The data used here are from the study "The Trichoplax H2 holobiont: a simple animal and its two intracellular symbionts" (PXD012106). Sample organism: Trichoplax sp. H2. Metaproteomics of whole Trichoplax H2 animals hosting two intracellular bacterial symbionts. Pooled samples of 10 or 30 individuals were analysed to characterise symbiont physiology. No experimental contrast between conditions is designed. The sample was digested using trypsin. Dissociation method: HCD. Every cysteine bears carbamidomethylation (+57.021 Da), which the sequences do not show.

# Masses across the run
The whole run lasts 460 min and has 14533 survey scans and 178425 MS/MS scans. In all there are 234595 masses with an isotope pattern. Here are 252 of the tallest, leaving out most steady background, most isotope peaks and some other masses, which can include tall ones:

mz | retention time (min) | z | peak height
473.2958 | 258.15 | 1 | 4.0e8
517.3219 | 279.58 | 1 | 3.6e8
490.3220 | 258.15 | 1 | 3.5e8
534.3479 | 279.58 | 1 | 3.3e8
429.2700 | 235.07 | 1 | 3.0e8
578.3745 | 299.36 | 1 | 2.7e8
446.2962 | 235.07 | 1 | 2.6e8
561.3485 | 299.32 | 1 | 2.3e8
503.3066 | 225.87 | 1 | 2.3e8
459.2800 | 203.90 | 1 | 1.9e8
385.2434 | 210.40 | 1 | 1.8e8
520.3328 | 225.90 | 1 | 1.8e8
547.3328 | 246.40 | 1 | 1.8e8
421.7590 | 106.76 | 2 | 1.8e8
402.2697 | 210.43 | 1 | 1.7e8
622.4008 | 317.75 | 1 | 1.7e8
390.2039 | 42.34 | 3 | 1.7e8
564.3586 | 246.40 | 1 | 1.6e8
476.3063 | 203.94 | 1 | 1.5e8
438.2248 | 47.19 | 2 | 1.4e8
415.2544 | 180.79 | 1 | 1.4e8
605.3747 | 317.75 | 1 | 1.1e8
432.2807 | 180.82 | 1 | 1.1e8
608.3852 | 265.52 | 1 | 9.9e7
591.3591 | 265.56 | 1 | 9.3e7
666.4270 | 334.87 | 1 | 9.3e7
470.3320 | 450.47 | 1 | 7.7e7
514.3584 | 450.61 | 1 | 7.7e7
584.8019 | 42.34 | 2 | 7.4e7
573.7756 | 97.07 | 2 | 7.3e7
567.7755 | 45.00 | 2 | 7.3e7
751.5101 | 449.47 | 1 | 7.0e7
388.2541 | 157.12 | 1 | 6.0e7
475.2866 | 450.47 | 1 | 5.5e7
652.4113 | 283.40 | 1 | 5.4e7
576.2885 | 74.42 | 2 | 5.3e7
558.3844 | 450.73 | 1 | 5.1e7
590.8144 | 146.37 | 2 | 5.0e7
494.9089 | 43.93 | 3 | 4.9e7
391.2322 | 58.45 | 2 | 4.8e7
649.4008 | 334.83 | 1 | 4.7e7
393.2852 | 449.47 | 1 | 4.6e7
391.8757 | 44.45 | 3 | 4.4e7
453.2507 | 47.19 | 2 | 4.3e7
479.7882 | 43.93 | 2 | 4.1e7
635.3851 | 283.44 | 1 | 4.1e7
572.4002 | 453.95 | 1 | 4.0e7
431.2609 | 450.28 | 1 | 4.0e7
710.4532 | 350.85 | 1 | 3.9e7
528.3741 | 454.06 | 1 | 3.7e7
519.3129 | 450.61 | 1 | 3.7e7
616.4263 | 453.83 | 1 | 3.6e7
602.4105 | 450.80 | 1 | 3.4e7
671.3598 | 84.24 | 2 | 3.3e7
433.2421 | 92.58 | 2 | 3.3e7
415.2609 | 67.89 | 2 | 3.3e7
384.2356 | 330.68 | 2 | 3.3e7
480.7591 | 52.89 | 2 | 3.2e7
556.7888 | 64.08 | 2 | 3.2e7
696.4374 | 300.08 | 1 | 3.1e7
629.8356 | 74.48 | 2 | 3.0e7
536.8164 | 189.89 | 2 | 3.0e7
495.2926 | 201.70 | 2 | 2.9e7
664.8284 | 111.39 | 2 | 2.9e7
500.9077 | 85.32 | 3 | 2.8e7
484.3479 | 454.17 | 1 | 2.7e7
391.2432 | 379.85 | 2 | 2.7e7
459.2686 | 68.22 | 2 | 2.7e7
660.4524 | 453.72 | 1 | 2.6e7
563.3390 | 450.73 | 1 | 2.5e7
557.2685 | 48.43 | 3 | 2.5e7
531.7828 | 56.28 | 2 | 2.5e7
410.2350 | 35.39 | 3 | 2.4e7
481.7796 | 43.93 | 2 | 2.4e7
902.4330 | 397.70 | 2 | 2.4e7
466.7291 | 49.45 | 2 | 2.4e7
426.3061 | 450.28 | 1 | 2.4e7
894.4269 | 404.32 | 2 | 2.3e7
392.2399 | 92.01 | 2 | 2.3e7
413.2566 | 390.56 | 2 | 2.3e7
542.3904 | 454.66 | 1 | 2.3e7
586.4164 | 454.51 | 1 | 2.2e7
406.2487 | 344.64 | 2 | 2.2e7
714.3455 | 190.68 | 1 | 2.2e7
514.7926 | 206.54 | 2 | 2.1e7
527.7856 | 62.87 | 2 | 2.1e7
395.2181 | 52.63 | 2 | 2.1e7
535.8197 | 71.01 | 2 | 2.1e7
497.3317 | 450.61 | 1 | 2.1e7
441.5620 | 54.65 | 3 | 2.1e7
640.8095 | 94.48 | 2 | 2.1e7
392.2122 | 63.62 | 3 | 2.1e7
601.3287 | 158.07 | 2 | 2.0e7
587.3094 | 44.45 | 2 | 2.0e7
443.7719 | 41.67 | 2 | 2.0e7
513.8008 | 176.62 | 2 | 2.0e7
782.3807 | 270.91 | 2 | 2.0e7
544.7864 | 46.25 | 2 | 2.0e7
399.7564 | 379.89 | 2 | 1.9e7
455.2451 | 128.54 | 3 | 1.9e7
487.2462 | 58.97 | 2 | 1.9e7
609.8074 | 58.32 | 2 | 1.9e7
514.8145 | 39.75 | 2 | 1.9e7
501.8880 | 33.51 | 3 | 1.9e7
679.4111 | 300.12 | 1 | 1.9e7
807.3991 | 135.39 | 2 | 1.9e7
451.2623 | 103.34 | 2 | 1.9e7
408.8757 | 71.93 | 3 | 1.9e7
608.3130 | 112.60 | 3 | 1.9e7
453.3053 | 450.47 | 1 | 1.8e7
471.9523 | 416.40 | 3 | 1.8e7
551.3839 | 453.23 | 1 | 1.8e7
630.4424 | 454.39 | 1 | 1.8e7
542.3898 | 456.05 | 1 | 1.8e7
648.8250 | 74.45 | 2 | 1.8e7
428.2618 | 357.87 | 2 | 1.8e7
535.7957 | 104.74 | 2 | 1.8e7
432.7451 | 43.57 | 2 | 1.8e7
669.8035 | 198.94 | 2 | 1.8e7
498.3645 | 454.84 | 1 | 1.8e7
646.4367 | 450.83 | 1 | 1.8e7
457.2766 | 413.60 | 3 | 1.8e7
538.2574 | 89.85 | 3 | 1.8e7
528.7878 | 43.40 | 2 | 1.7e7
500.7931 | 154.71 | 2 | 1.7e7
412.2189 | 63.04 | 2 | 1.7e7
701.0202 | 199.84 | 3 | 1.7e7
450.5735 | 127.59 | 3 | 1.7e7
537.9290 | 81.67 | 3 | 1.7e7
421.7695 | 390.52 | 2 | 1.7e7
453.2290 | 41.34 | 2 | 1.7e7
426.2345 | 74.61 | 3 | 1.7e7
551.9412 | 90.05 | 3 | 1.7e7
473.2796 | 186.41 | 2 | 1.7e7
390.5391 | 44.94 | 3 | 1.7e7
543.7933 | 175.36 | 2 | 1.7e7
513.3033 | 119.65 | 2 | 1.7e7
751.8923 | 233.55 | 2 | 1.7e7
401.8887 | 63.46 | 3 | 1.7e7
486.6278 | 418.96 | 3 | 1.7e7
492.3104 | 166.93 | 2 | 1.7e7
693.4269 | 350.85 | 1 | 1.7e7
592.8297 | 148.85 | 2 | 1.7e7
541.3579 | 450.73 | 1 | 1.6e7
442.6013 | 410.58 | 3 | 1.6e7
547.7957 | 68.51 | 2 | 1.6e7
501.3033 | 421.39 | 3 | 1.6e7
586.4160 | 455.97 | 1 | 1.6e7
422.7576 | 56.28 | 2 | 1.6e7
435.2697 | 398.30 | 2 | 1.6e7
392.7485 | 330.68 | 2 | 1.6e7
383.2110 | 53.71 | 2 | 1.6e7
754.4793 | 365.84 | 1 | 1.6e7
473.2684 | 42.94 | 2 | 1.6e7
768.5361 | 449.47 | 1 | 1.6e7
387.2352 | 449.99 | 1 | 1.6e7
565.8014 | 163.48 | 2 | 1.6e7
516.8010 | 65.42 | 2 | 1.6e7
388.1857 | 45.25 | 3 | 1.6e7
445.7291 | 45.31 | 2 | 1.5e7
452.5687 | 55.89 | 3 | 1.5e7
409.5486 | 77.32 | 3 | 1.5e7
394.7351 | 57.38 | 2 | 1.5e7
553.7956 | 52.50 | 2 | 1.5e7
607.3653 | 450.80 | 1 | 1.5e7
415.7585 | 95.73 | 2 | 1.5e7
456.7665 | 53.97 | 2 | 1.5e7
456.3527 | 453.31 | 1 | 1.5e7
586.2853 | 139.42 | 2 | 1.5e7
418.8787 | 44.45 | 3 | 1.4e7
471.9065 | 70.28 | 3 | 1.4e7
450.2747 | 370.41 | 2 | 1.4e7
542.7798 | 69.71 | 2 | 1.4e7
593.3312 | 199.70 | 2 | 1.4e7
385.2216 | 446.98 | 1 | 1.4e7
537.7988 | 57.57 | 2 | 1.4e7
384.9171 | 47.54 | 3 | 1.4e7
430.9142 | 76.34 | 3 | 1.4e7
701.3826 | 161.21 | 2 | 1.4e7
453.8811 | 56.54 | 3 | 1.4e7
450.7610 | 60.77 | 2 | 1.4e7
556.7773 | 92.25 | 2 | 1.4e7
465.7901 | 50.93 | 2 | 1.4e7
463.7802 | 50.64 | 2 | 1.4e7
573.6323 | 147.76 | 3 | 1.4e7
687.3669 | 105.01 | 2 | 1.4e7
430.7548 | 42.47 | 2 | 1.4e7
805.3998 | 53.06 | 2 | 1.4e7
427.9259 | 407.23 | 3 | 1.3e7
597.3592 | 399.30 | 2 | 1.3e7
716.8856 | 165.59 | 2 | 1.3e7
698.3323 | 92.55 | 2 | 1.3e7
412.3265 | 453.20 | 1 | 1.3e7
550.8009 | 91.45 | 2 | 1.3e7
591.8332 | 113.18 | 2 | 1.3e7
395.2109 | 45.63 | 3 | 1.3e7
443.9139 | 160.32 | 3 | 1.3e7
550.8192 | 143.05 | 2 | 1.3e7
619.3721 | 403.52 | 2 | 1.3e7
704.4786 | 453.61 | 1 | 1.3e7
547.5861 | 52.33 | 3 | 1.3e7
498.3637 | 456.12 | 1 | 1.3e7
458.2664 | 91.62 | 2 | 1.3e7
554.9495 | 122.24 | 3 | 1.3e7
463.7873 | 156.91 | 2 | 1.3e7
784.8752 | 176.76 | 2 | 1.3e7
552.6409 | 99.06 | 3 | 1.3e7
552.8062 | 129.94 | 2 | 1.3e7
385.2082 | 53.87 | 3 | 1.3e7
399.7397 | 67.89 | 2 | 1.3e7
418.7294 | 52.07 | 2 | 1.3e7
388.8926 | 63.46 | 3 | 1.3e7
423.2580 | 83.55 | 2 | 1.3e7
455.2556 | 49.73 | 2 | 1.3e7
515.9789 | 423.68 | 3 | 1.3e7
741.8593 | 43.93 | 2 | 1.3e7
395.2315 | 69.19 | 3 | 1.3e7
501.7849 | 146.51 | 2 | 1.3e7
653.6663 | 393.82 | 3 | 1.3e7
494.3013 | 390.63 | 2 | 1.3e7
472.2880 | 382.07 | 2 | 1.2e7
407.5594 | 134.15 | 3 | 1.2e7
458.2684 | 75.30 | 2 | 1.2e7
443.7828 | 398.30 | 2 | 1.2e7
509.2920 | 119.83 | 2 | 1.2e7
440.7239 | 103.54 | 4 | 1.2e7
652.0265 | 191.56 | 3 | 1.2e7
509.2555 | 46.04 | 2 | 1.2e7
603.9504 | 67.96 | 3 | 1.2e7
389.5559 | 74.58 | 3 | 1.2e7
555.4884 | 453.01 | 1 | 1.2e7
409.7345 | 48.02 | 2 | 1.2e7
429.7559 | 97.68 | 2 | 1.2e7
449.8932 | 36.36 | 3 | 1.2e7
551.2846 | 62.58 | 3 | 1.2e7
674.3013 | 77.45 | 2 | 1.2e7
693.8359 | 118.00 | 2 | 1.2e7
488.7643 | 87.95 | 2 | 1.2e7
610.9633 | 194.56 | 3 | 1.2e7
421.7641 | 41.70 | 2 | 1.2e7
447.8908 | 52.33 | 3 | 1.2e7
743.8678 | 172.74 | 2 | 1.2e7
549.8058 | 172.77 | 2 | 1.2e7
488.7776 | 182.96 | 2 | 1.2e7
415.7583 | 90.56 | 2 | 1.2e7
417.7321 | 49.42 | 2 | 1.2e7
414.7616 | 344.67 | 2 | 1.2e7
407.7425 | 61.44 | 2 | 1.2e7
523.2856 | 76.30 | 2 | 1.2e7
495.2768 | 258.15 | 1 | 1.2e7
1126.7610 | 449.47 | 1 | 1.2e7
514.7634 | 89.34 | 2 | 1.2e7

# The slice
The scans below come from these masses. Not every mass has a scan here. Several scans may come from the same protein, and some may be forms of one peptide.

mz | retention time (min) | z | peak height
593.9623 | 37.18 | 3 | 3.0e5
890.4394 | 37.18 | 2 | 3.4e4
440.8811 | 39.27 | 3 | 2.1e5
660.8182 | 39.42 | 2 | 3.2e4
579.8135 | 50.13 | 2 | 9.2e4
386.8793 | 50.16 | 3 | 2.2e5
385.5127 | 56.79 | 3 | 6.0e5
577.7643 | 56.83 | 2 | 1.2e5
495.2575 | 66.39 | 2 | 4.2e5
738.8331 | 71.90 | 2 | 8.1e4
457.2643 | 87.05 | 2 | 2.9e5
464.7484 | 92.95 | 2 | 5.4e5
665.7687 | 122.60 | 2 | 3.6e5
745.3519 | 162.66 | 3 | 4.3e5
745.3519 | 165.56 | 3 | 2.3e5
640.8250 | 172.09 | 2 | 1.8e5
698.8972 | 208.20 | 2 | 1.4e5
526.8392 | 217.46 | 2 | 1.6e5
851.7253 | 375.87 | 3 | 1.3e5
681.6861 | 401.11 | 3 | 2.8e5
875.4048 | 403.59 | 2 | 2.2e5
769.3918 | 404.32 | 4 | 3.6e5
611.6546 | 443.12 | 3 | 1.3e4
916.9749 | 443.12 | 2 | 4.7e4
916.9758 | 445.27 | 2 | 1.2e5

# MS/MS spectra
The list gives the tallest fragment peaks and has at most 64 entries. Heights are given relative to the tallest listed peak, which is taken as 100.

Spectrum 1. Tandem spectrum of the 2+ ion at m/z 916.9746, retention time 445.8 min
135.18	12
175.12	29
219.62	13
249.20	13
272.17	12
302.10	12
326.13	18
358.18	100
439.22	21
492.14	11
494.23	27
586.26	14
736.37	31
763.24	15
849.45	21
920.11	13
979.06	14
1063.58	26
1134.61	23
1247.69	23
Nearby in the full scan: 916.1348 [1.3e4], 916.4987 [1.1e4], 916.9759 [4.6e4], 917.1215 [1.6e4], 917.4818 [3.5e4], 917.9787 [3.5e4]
First choice: (+42.01)-ADPLM(+15.99)LATLIELGFDR
Confidence: 0.99
Fragment matches: 175.12 -> y1; 736.37 -> y6; 849.45 -> y7; 1063.58 -> y9; 1134.61 -> y10; 1247.69 -> y11; 326.13 -> b3; 439.22 -> b4; 586.26 -> b5; 358.18 -> int PLM(+15.99)

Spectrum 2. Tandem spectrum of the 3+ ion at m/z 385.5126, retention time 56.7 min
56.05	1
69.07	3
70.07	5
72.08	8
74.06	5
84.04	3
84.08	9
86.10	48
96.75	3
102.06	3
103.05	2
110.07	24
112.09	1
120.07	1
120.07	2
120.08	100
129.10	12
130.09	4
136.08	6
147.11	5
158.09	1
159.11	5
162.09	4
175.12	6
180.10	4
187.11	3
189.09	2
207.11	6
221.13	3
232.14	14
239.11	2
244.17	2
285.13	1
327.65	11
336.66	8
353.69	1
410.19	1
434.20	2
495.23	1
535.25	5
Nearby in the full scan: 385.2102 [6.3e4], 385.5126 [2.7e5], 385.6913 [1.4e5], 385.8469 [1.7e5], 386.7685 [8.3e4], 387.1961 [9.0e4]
First choice: FSTFHTSDGR
Confidence: 0.99
Fragment matches: 175.12 -> y1; 232.14 -> y2; 434.20 -> y4; 535.25 -> y5; 336.66 -> y6²⁺; 410.19 -> y7²⁺; 158.09 -> y1-NH3; 327.65 -> y6-H2O²⁺; 495.23 -> y9-H2O²⁺; 207.11 -> a2; 189.09 -> int ST; 239.11 -> int HT; 285.13 -> int FH; 74.06 -> imm T; 110.07 -> imm H; 112.09 -> imm R-NH3; 120.08 -> imm F

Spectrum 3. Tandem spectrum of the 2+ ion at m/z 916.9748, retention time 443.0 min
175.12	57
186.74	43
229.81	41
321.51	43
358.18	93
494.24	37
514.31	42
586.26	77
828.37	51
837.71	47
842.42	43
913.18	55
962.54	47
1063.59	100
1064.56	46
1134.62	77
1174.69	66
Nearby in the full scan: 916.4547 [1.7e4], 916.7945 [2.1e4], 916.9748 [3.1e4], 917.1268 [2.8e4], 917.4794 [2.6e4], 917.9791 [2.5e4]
Same precursor as scan 1, but 3 min earlier. The peaks in common include that scan's b5, y1, y9 and y10.
First choice: (+42.01)-ADPLM(+15.99)LATLIELGFDR
Confidence: 0.90
Fragment matches: 175.12 -> y1; 494.24 -> y4; 962.54 -> y8; 1063.59 -> y9; 1134.62 -> y10; 586.26 -> b5; 358.18 -> int PLM(+15.99)

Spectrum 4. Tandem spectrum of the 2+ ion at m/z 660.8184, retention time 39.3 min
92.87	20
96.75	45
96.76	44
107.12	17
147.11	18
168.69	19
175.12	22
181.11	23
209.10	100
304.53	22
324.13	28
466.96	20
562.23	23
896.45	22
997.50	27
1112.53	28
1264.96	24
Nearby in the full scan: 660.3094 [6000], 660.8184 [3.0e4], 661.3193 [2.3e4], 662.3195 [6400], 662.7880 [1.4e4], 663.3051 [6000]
First choice: AHDTGEIVGHER
Confidence: 0.90
Fragment matches: 175.12 -> y1; 896.45 -> y8; 997.50 -> y9; 1112.53 -> y10; 209.10 -> b2; 324.13 -> b3; 181.11 -> a2

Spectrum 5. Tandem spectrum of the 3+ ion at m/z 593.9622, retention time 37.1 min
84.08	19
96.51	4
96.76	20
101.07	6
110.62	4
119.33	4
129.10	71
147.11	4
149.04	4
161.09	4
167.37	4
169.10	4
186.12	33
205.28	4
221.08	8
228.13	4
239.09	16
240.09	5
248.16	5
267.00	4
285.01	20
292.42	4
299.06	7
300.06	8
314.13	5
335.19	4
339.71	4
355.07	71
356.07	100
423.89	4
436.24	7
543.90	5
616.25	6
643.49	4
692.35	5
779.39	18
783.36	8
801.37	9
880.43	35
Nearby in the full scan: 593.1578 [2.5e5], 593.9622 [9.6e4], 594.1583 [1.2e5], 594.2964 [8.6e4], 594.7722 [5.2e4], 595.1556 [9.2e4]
First choice: GKPDTTNSVTSQQTSTK
Confidence: 0.99
Fragment matches: 147.11 -> y1; 248.16 -> y2; 335.19 -> y3; 436.24 -> y4; 692.35 -> y6; 779.39 -> y7; 880.43 -> y8; 186.12 -> b2; 801.37 -> b8; 129.10 -> y1-H2O; 169.10 -> b2-NH3; 783.36 -> b8-H2O; 314.13 -> int PDT; 616.25 -> int PDTTNS; 84.08 -> imm K-NH3; 101.07 -> imm Q

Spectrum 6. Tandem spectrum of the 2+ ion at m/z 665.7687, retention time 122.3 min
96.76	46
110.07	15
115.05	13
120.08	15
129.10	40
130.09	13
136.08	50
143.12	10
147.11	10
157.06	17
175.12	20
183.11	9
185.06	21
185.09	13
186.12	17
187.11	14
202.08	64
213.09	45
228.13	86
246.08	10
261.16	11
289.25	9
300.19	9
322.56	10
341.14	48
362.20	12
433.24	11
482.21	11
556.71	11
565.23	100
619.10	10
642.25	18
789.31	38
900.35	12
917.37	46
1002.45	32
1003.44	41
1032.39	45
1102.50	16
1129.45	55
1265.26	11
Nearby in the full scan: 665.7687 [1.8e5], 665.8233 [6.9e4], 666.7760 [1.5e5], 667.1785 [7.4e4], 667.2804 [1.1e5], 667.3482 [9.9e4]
First choice: SNPDQFCCFR
Confidence: 0.99
Fragment matches: 175.12 -> y1; 482.21 -> y3; 642.25 -> y4; 789.31 -> y5; 917.37 -> y6; 1032.39 -> y7; 1129.45 -> y8; 565.23 -> y8²⁺; 202.08 -> b2; 900.35 -> y6-NH3; 556.71 -> y8-NH3²⁺; 185.06 -> b2-NH3; 185.09 -> int PD-CO; 213.09 -> int PD; 341.14 -> int PDQ; 120.08 -> imm F

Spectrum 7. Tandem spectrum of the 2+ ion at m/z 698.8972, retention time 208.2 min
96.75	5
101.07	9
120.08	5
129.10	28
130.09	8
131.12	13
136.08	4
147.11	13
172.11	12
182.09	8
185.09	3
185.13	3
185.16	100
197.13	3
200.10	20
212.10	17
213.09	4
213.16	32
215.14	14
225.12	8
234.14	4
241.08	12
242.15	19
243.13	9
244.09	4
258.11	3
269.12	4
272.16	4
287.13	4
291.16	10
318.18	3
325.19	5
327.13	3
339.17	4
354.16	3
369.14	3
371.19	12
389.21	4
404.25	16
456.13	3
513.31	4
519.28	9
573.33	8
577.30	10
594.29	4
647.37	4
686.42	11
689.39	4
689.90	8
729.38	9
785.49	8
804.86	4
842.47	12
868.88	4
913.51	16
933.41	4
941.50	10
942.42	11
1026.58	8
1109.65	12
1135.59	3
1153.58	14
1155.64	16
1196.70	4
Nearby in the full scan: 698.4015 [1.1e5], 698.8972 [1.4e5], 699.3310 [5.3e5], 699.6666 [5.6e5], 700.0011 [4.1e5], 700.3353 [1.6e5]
First choice: LQELALSEGALPR
Confidence: 0.90
Fragment matches: 513.31 -> y5; 729.38 -> y7; 842.47 -> y8; 913.51 -> y9; 1026.58 -> y10; 1155.64 -> y11; 242.15 -> b2; 371.19 -> b3; 941.50 -> b9; 225.12 -> b2-NH3; 354.16 -> b3-NH3; 689.90 -> p-H2O²⁺; 101.07 -> imm Q
Probable second peptide in the scan: QASPNIVIALAGNK, 2+, precursor 698.40. Ions: 147.11 -> y1; 200.10 -> b2; 287.13 -> b3; 318.18 -> y3; 389.21 -> y4; 573.33 -> y6; 686.42 -> y7; 785.49 -> y8; 1196.70 -> y12

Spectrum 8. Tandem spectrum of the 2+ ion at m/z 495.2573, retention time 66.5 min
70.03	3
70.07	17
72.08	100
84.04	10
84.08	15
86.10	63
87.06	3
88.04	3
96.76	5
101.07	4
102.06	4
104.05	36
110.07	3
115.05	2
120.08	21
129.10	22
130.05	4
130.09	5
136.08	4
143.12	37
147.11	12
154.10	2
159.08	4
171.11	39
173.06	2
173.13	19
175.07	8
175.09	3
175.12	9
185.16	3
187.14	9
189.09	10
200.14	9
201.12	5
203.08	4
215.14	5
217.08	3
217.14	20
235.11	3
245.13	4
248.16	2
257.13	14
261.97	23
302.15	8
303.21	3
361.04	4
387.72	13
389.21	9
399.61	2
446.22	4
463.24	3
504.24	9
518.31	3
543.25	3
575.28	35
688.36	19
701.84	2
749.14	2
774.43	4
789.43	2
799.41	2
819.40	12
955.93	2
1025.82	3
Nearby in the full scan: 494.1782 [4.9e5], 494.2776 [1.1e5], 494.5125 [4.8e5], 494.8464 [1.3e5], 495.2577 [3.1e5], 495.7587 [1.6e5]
First choice: VAMLADNQK
Confidence: 0.99
Fragment matches: 147.11 -> y1; 389.21 -> y3; 504.24 -> y4; 575.28 -> y5; 688.36 -> y6; 819.40 -> y7; 171.11 -> b2; 302.15 -> b3; 129.10 -> y1-H2O; 130.09 -> y1-NH3; 143.12 -> a2; 175.09 -> int AM-CO; 203.08 -> int AM; 217.14 -> int ML-CO; 245.13 -> int ML; 72.08 -> imm V; 84.04 -> imm Q-NH3; 84.08 -> imm K-NH3; 86.10 -> imm L/I; 87.06 -> imm N; 88.04 -> imm D; 101.07 -> imm Q; 104.05 -> imm M

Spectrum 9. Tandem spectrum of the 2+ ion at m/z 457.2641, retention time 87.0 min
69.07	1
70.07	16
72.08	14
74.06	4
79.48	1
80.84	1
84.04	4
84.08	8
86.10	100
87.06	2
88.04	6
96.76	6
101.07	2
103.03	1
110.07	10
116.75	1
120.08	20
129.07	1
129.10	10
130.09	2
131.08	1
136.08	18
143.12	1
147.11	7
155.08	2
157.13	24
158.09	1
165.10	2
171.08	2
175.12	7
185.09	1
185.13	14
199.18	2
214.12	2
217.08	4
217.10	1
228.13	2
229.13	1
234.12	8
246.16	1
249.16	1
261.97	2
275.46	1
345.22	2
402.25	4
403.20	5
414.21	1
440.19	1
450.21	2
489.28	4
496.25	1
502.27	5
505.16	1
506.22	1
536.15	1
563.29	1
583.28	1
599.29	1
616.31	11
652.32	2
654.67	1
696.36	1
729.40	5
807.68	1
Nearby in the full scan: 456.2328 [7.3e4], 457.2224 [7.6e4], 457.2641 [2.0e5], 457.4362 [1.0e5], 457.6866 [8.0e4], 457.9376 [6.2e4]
First choice: ALINVNNR
Confidence: 0.99
Fragment matches: 175.12 -> y1; 403.20 -> y3; 502.27 -> y4; 616.31 -> y5; 729.40 -> y6; 185.13 -> b2; 158.09 -> y1-NH3; 599.29 -> y5-NH3; 157.13 -> a2; 214.12 -> int NV; 228.13 -> int IN; 72.08 -> imm V; 86.10 -> imm L/I; 87.06 -> imm N

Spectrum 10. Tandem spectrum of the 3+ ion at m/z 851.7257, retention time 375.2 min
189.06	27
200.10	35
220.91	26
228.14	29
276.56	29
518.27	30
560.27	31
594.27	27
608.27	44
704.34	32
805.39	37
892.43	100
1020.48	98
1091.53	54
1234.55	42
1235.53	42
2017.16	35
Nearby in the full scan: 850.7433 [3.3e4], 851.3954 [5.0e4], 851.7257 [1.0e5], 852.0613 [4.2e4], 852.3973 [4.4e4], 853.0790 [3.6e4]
First choice: GELDHFCLFDVQAQSTWGNTAR isolated at M+1
Confidence: 0.90
Fragment matches: 518.27 -> y5; 704.34 -> y6; 805.39 -> y7; 892.43 -> y8; 1020.48 -> y9; 1091.53 -> y10; 200.10 -> int QA; 228.14 -> int VQ

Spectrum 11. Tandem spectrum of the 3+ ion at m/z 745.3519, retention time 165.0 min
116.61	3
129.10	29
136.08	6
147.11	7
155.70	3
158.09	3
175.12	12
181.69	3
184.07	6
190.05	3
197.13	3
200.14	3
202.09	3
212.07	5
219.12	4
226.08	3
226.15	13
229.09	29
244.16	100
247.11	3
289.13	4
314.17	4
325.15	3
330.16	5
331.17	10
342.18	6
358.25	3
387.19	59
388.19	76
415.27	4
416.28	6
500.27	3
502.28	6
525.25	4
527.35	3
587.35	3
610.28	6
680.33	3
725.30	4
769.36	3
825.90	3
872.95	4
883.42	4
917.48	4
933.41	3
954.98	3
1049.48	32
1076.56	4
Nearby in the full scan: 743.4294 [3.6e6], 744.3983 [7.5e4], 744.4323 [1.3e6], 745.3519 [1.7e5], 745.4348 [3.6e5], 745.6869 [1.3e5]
First choice: NNLQNLEACKPQVDQFCR
Confidence: 0.90
Fragment matches: 175.12 -> y1; 610.28 -> y4; 725.30 -> y5; 1049.48 -> y8; 525.25 -> y8²⁺; 825.90 -> y13²⁺; 229.09 -> b2; 342.18 -> b3; 158.09 -> y1-NH3; 212.07 -> b2-NH3; 325.15 -> b3-NH3; 680.33 -> b6-NH3; 314.17 -> int LEA

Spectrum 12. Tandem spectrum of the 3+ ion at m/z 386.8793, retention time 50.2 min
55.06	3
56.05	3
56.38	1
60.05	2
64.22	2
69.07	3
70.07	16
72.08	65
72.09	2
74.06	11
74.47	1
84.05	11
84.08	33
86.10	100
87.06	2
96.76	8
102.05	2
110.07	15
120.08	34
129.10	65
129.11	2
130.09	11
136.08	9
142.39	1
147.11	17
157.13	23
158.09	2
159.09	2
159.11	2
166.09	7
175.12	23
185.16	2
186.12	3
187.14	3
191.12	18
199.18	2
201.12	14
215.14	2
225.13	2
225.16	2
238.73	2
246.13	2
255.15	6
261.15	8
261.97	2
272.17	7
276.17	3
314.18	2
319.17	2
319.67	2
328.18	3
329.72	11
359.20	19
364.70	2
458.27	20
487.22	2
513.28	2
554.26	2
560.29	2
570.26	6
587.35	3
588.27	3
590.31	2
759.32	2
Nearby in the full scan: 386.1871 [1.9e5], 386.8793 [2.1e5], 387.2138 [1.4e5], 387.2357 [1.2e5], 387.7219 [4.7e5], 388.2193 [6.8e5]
First choice: GRTDGTIVSPR
Confidence: 0.95
Fragment matches: 175.12 -> y1; 272.17 -> y2; 359.20 -> y3; 458.27 -> y4; 158.09 -> b3²⁺; 487.22 -> b5; 588.27 -> b6; 255.15 -> y2-NH3; 570.26 -> b6-H2O; 187.14 -> int TI-CO; 215.14 -> int TI; 60.05 -> imm S; 70.07 -> imm P; 72.08 -> imm V; 74.06 -> imm T; 86.10 -> imm L/I; 129.11 -> imm R

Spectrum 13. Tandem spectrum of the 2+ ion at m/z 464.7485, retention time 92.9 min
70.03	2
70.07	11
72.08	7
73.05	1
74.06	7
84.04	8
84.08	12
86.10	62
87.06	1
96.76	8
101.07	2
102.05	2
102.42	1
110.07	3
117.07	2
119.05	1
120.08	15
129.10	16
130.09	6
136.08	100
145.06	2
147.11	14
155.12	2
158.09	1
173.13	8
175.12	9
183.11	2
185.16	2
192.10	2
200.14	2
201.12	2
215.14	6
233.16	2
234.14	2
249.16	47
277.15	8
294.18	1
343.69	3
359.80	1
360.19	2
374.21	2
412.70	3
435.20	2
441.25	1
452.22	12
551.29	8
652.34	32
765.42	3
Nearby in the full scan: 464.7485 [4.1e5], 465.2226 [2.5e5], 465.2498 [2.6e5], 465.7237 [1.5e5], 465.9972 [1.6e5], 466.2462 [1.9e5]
First choice: YLTVYNR
Confidence: 0.98
Fragment matches: 175.12 -> y1; 452.22 -> y3; 551.29 -> y4; 652.34 -> y5; 765.42 -> y6; 277.15 -> b2; 158.09 -> y1-NH3; 435.20 -> y3-NH3; 374.21 -> y6-H2O²⁺; 360.19 -> b3-H2O; 249.16 -> a2; 173.13 -> int TV-CO; 183.11 -> int TV-H2O; 201.12 -> int TV; 215.14 -> int LT; 72.08 -> imm V; 74.06 -> imm T; 86.10 -> imm L/I; 87.06 -> imm N; 136.08 -> imm Y

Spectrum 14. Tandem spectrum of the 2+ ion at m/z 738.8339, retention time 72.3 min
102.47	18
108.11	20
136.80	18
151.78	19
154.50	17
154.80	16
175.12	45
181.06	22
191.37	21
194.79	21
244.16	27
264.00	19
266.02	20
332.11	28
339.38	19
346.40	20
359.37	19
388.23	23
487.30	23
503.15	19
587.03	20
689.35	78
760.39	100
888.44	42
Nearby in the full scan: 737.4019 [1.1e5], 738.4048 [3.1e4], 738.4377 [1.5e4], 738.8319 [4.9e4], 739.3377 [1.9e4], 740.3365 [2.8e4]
First choice: SDEEQQASDVVNR
Confidence: 0.99
Fragment matches: 175.12 -> y1; 388.23 -> y3; 487.30 -> y4; 689.35 -> y6; 760.39 -> y7; 888.44 -> y8; 332.11 -> b3

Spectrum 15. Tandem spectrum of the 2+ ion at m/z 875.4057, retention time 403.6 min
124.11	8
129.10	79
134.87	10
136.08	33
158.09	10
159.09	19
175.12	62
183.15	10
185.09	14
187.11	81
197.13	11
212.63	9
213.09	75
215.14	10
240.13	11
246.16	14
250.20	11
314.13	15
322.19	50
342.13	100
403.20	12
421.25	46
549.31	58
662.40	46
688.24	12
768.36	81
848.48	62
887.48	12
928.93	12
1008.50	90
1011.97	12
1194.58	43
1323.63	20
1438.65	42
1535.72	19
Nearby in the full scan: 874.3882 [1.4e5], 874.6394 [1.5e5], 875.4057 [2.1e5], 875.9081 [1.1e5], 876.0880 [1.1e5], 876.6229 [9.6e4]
First choice: DVPDEWCWLQVFR
Confidence: 0.99
Fragment matches: 175.12 -> y1; 322.19 -> y2; 421.25 -> y3; 549.31 -> y4; 662.40 -> y5; 848.48 -> y6; 1008.50 -> y7; 1194.58 -> y8; 1323.63 -> y9; 1438.65 -> y10; 1535.72 -> y11; 768.36 -> y11²⁺; 158.09 -> y1-NH3; 187.11 -> a2; 185.09 -> int PD-CO; 197.13 -> int VP; 213.09 -> int PD; 342.13 -> int PDE; 688.24 -> int PDEWC; 159.09 -> imm W

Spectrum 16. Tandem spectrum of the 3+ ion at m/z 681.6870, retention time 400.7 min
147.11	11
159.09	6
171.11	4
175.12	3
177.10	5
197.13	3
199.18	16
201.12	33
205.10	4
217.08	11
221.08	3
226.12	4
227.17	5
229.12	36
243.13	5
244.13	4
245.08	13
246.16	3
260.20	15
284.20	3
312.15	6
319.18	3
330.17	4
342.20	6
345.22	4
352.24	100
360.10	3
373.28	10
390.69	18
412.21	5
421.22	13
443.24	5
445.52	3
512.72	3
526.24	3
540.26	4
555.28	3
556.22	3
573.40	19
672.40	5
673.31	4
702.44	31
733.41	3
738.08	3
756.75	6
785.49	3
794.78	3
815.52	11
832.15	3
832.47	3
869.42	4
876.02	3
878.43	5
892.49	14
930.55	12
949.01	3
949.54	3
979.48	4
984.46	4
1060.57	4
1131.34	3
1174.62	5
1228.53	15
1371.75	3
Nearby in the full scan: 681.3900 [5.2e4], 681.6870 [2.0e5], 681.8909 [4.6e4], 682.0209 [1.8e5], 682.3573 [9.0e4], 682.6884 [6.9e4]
First choice: FGPFHSPVDEDIESLLLK
Confidence: 0.99
Fragment matches: 147.11 -> y1; 260.20 -> y2; 373.28 -> y3; 573.40 -> y5; 702.44 -> y6; 815.52 -> y7; 930.55 -> y8; 1174.62 -> y10; 205.10 -> b2; 673.31 -> b6; 869.42 -> b8; 984.46 -> b9; 1228.53 -> b11; 177.10 -> a2; 312.15 -> int PVD; 330.17 -> int IES; 360.10 -> int DED; 421.22 -> int HSPV; 556.22 -> int PVDED

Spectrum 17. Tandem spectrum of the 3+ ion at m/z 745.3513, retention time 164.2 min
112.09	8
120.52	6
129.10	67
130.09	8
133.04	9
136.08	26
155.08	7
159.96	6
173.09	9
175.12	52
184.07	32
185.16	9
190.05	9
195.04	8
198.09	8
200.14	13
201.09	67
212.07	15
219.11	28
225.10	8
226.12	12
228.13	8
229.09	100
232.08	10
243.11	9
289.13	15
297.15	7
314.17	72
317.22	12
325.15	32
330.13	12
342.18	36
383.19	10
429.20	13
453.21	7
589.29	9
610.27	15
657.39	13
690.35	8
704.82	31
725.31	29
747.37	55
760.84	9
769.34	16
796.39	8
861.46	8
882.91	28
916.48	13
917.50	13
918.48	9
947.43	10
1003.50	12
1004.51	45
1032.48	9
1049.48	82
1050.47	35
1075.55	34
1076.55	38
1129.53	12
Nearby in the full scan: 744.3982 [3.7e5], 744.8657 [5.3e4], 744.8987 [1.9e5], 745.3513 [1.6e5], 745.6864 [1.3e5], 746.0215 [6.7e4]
The same precursor as scan 11. The peaks in common include that scan's b2, b3, y1, y4, y5 and y8.
First choice: NNLQNLEACKPQVDQFCR
Confidence: 0.99
Fragment matches: 175.12 -> y1; 610.27 -> y4; 725.31 -> y5; 1049.48 -> y8; 589.29 -> y9²⁺; 704.82 -> y11²⁺; 769.34 -> y12²⁺; 882.91 -> y14²⁺; 1003.50 -> y16²⁺; 229.09 -> b2; 342.18 -> b3; 760.84 -> y12-NH3²⁺; 212.07 -> b2-NH3; 325.15 -> b3-NH3; 453.21 -> b4-NH3; 314.17 -> int LEA; 112.09 -> imm R-NH3; 133.04 -> imm C(cam)

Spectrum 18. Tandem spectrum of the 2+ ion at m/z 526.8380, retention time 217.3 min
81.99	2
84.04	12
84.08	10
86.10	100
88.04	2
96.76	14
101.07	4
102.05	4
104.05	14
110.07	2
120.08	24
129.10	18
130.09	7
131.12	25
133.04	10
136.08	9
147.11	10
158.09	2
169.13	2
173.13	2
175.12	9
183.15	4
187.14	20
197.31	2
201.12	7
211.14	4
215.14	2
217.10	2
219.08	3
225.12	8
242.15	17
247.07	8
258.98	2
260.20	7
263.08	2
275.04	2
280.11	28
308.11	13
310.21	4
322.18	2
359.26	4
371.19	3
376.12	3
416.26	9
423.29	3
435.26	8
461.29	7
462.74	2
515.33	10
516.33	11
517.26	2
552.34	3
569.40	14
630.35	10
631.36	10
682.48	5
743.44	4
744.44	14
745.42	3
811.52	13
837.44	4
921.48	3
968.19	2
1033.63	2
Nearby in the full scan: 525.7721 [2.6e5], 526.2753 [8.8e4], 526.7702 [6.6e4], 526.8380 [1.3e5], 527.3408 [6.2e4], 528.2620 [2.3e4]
First choice: LQELPIVIK
Confidence: 0.99
Fragment matches: 147.11 -> y1; 260.20 -> y2; 359.26 -> y3; 569.40 -> y5; 682.48 -> y6; 811.52 -> y7; 242.15 -> b2; 371.19 -> b3; 129.10 -> y1-H2O; 130.09 -> y1-NH3; 461.29 -> y8-H2O²⁺; 225.12 -> b2-NH3; 310.21 -> int PIV; 423.29 -> int LPIV; 84.04 -> imm E-H2O; 84.08 -> imm K-NH3; 86.10 -> imm L/I; 101.07 -> imm Q; 102.05 -> imm E
Probable second peptide in the scan: CFLDVGLAR, 2+, precursor 525.77. Ions: 175.12 -> y1; 308.11 -> b2; 416.26 -> y4; 515.33 -> y5; 630.35 -> y6; 743.44 -> y7

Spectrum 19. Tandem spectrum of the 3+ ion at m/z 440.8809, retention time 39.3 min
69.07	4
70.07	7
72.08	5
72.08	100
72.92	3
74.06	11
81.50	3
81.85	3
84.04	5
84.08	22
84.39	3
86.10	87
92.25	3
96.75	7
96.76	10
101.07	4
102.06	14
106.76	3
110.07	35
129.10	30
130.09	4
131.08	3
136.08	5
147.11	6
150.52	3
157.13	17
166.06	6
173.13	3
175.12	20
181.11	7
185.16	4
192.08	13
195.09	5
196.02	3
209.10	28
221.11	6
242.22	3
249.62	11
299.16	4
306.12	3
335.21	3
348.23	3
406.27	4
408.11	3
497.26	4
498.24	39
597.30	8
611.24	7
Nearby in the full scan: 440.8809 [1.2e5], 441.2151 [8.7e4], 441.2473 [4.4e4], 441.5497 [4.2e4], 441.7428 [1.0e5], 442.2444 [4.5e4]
First choice: AHDTGEIVGHER
Confidence: 0.99
Fragment matches: 175.12 -> y1; 221.11 -> y3²⁺; 498.24 -> y4; 249.62 -> y4²⁺; 597.30 -> y5; 299.16 -> y5²⁺; 209.10 -> b2; 611.24 -> b6; 306.12 -> b6²⁺; 181.11 -> a2; 195.09 -> int GH; 72.08 -> imm V; 74.06 -> imm T; 84.04 -> imm E-H2O; 86.10 -> imm L/I; 102.06 -> imm E; 110.07 -> imm H

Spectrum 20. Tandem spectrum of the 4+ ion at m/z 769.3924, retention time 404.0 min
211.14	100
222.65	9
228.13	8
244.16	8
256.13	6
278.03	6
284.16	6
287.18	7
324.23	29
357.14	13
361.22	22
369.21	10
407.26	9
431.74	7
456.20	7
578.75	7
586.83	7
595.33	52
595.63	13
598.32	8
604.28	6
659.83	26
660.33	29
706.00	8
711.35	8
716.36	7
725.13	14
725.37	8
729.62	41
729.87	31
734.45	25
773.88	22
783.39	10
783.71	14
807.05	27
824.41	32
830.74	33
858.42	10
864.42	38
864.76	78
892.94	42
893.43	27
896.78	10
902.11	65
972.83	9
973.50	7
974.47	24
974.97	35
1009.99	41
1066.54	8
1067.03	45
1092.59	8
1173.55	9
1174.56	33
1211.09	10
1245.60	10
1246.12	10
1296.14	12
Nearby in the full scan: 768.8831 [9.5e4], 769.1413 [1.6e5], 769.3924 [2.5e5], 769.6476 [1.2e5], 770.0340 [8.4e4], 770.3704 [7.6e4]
First choice: SAPLLTAASELAYHTIDCSALNAEELRR isolated at M+2
Confidence: 0.99
Fragment matches: 222.65 -> y3²⁺; 287.18 -> y4²⁺; 659.83 -> y11²⁺; 773.88 -> y13²⁺; 824.41 -> y14²⁺; 892.94 -> y15²⁺; 595.63 -> y15³⁺; 974.47 -> y16²⁺; 1009.99 -> y17²⁺; 1066.54 -> y18²⁺; 711.35 -> y18³⁺; 1174.56 -> y20²⁺; 783.39 -> y20³⁺; 807.05 -> y21³⁺; 1245.60 -> y22²⁺; 830.74 -> y22³⁺; 1296.14 -> y23²⁺; 864.42 -> y23³⁺; 902.11 -> y24³⁺; 256.13 -> b3; 369.21 -> b4; 228.13 -> a3; 211.14 -> int PL; 324.23 -> int PLL; 660.33 -> y11²⁺+i; 864.76 -> y23³⁺+i; 974.97 -> y16²⁺+i

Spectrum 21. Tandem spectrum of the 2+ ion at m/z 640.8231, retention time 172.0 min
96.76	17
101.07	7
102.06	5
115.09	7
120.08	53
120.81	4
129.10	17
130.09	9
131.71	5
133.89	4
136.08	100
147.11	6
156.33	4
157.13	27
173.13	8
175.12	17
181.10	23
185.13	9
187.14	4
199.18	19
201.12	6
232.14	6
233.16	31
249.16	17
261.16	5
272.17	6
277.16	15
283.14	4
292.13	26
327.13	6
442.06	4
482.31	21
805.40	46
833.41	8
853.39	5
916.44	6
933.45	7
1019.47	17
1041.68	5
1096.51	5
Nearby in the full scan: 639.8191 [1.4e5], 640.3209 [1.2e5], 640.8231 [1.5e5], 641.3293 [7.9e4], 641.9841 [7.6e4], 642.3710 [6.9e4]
First choice: ALYQYCPLPR
Confidence: 0.90
Fragment matches: 175.12 -> y1; 272.17 -> y2; 482.31 -> y4; 805.40 -> y6; 933.45 -> y7; 1096.51 -> y8; 185.13 -> b2; 916.44 -> y7-NH3; 157.13 -> a2; 249.16 -> int LY-CO; 277.16 -> int LY; 292.13 -> int YQ; 101.07 -> imm Q; 136.08 -> imm Y

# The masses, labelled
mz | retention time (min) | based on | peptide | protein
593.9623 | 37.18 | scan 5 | GKPDTTNSVTSQQTSTK | UBX domain-containing protein (B3RYW5)
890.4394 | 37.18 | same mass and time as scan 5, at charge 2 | GKPDTTNSVTSQQTSTK | UBX domain-containing protein (B3RYW5)
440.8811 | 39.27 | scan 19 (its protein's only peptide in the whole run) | AHDTGEIVGHER | Alpha-type protein kinase domain-containing protein (B3SCX4) (rests on one peptide)
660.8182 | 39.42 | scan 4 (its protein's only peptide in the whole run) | AHDTGEIVGHER | Alpha-type protein kinase domain-containing protein (B3SCX4) (rests on one peptide)
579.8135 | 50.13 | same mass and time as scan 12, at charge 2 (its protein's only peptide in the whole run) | GRTDGTIVSPR | Inosine triphosphate pyrophosphatase (B3RNP5) (rests on one peptide)
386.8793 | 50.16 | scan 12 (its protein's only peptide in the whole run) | GRTDGTIVSPR | Inosine triphosphate pyrophosphatase (B3RNP5) (rests on one peptide)
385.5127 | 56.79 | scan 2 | FSTFHTSDGR | Uncharacterized protein (B3RW29)
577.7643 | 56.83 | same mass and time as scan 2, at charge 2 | FSTFHTSDGR | Uncharacterized protein (B3RW29)
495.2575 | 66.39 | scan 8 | VAMLADNQK | Uncharacterized protein (B3RW29)
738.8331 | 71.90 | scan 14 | SDEEQQASDVVNR | J domain-containing protein (B3RR77)
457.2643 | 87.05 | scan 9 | ALINVNNR | UBX domain-containing protein (B3RYW5)
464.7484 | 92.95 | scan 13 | YLTVYNR | Uncharacterized protein (B3RW29)
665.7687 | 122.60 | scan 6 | SNPDQFCCFR | Uncharacterized protein (B3RW29)
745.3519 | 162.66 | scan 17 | NNLQNLEACKPQVDQFCR | Uncharacterized protein (B3RW29)
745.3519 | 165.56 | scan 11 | NNLQNLEACKPQVDQFCR | Uncharacterized protein (B3RW29)
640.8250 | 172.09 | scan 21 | ALYQYCPLPR | J domain-containing protein (B3RR77)
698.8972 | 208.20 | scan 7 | LQELALSEGALPR | J domain-containing protein (B3RR77)
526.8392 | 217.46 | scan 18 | LQELPIVIK | J domain-containing protein (B3RR77)
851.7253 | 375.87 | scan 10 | GELDHFCLFDVQAQSTWGNTAR isolated at M+1 | Uncharacterized protein (B3RW29)
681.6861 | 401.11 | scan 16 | FGPFHSPVDEDIESLLLK | J domain-containing protein (B3RR77)
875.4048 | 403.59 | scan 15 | DVPDEWCWLQVFR | Uncharacterized protein (B3RW29)
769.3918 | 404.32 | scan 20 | SAPLLTAASELAYHTIDCSALNAEELRR isolated at M+2 | J domain-containing protein (B3RR77)
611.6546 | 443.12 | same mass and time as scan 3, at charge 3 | (+42.01)-ADPLM(+15.99)LATLIELGFDR | UBX domain-containing protein (B3RYW5)
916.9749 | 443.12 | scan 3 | (+42.01)-ADPLM(+15.99)LATLIELGFDR | UBX domain-containing protein (B3RYW5)
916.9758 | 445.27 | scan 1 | (+42.01)-ADPLM(+15.99)LATLIELGFDR | UBX domain-containing protein (B3RYW5)

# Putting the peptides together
- Scans 1, 3, 5 and 9: 3 peptides of UBX domain-containing protein (TRIADDRAFT_57239, B3RYW5, Trichoplax adhaerens). These scans cover residues 2-17, 23-30 and 168-184 of its 276 residues.
- Scans 2, 6, 8, 10, 11, 13, 15 and 17: 7 peptides of Uncharacterized protein (TRIADDRAFT_55865, B3RW29, Trichoplax adhaerens). These scans cover residues 45-62, 151-163, 214-233, 236-251 and 262-283 of its 323 residues.
- Scans 7, 14, 16, 18, 20 and 21: 6 peptides of J domain-containing protein (TRIADDRAFT_21978, B3RR77, Trichoplax adhaerens). These scans cover residues 343-360, 601-613, 1132-1144, 1211-1220, 1394-1421 and 1473-1481 of its 2223 residues.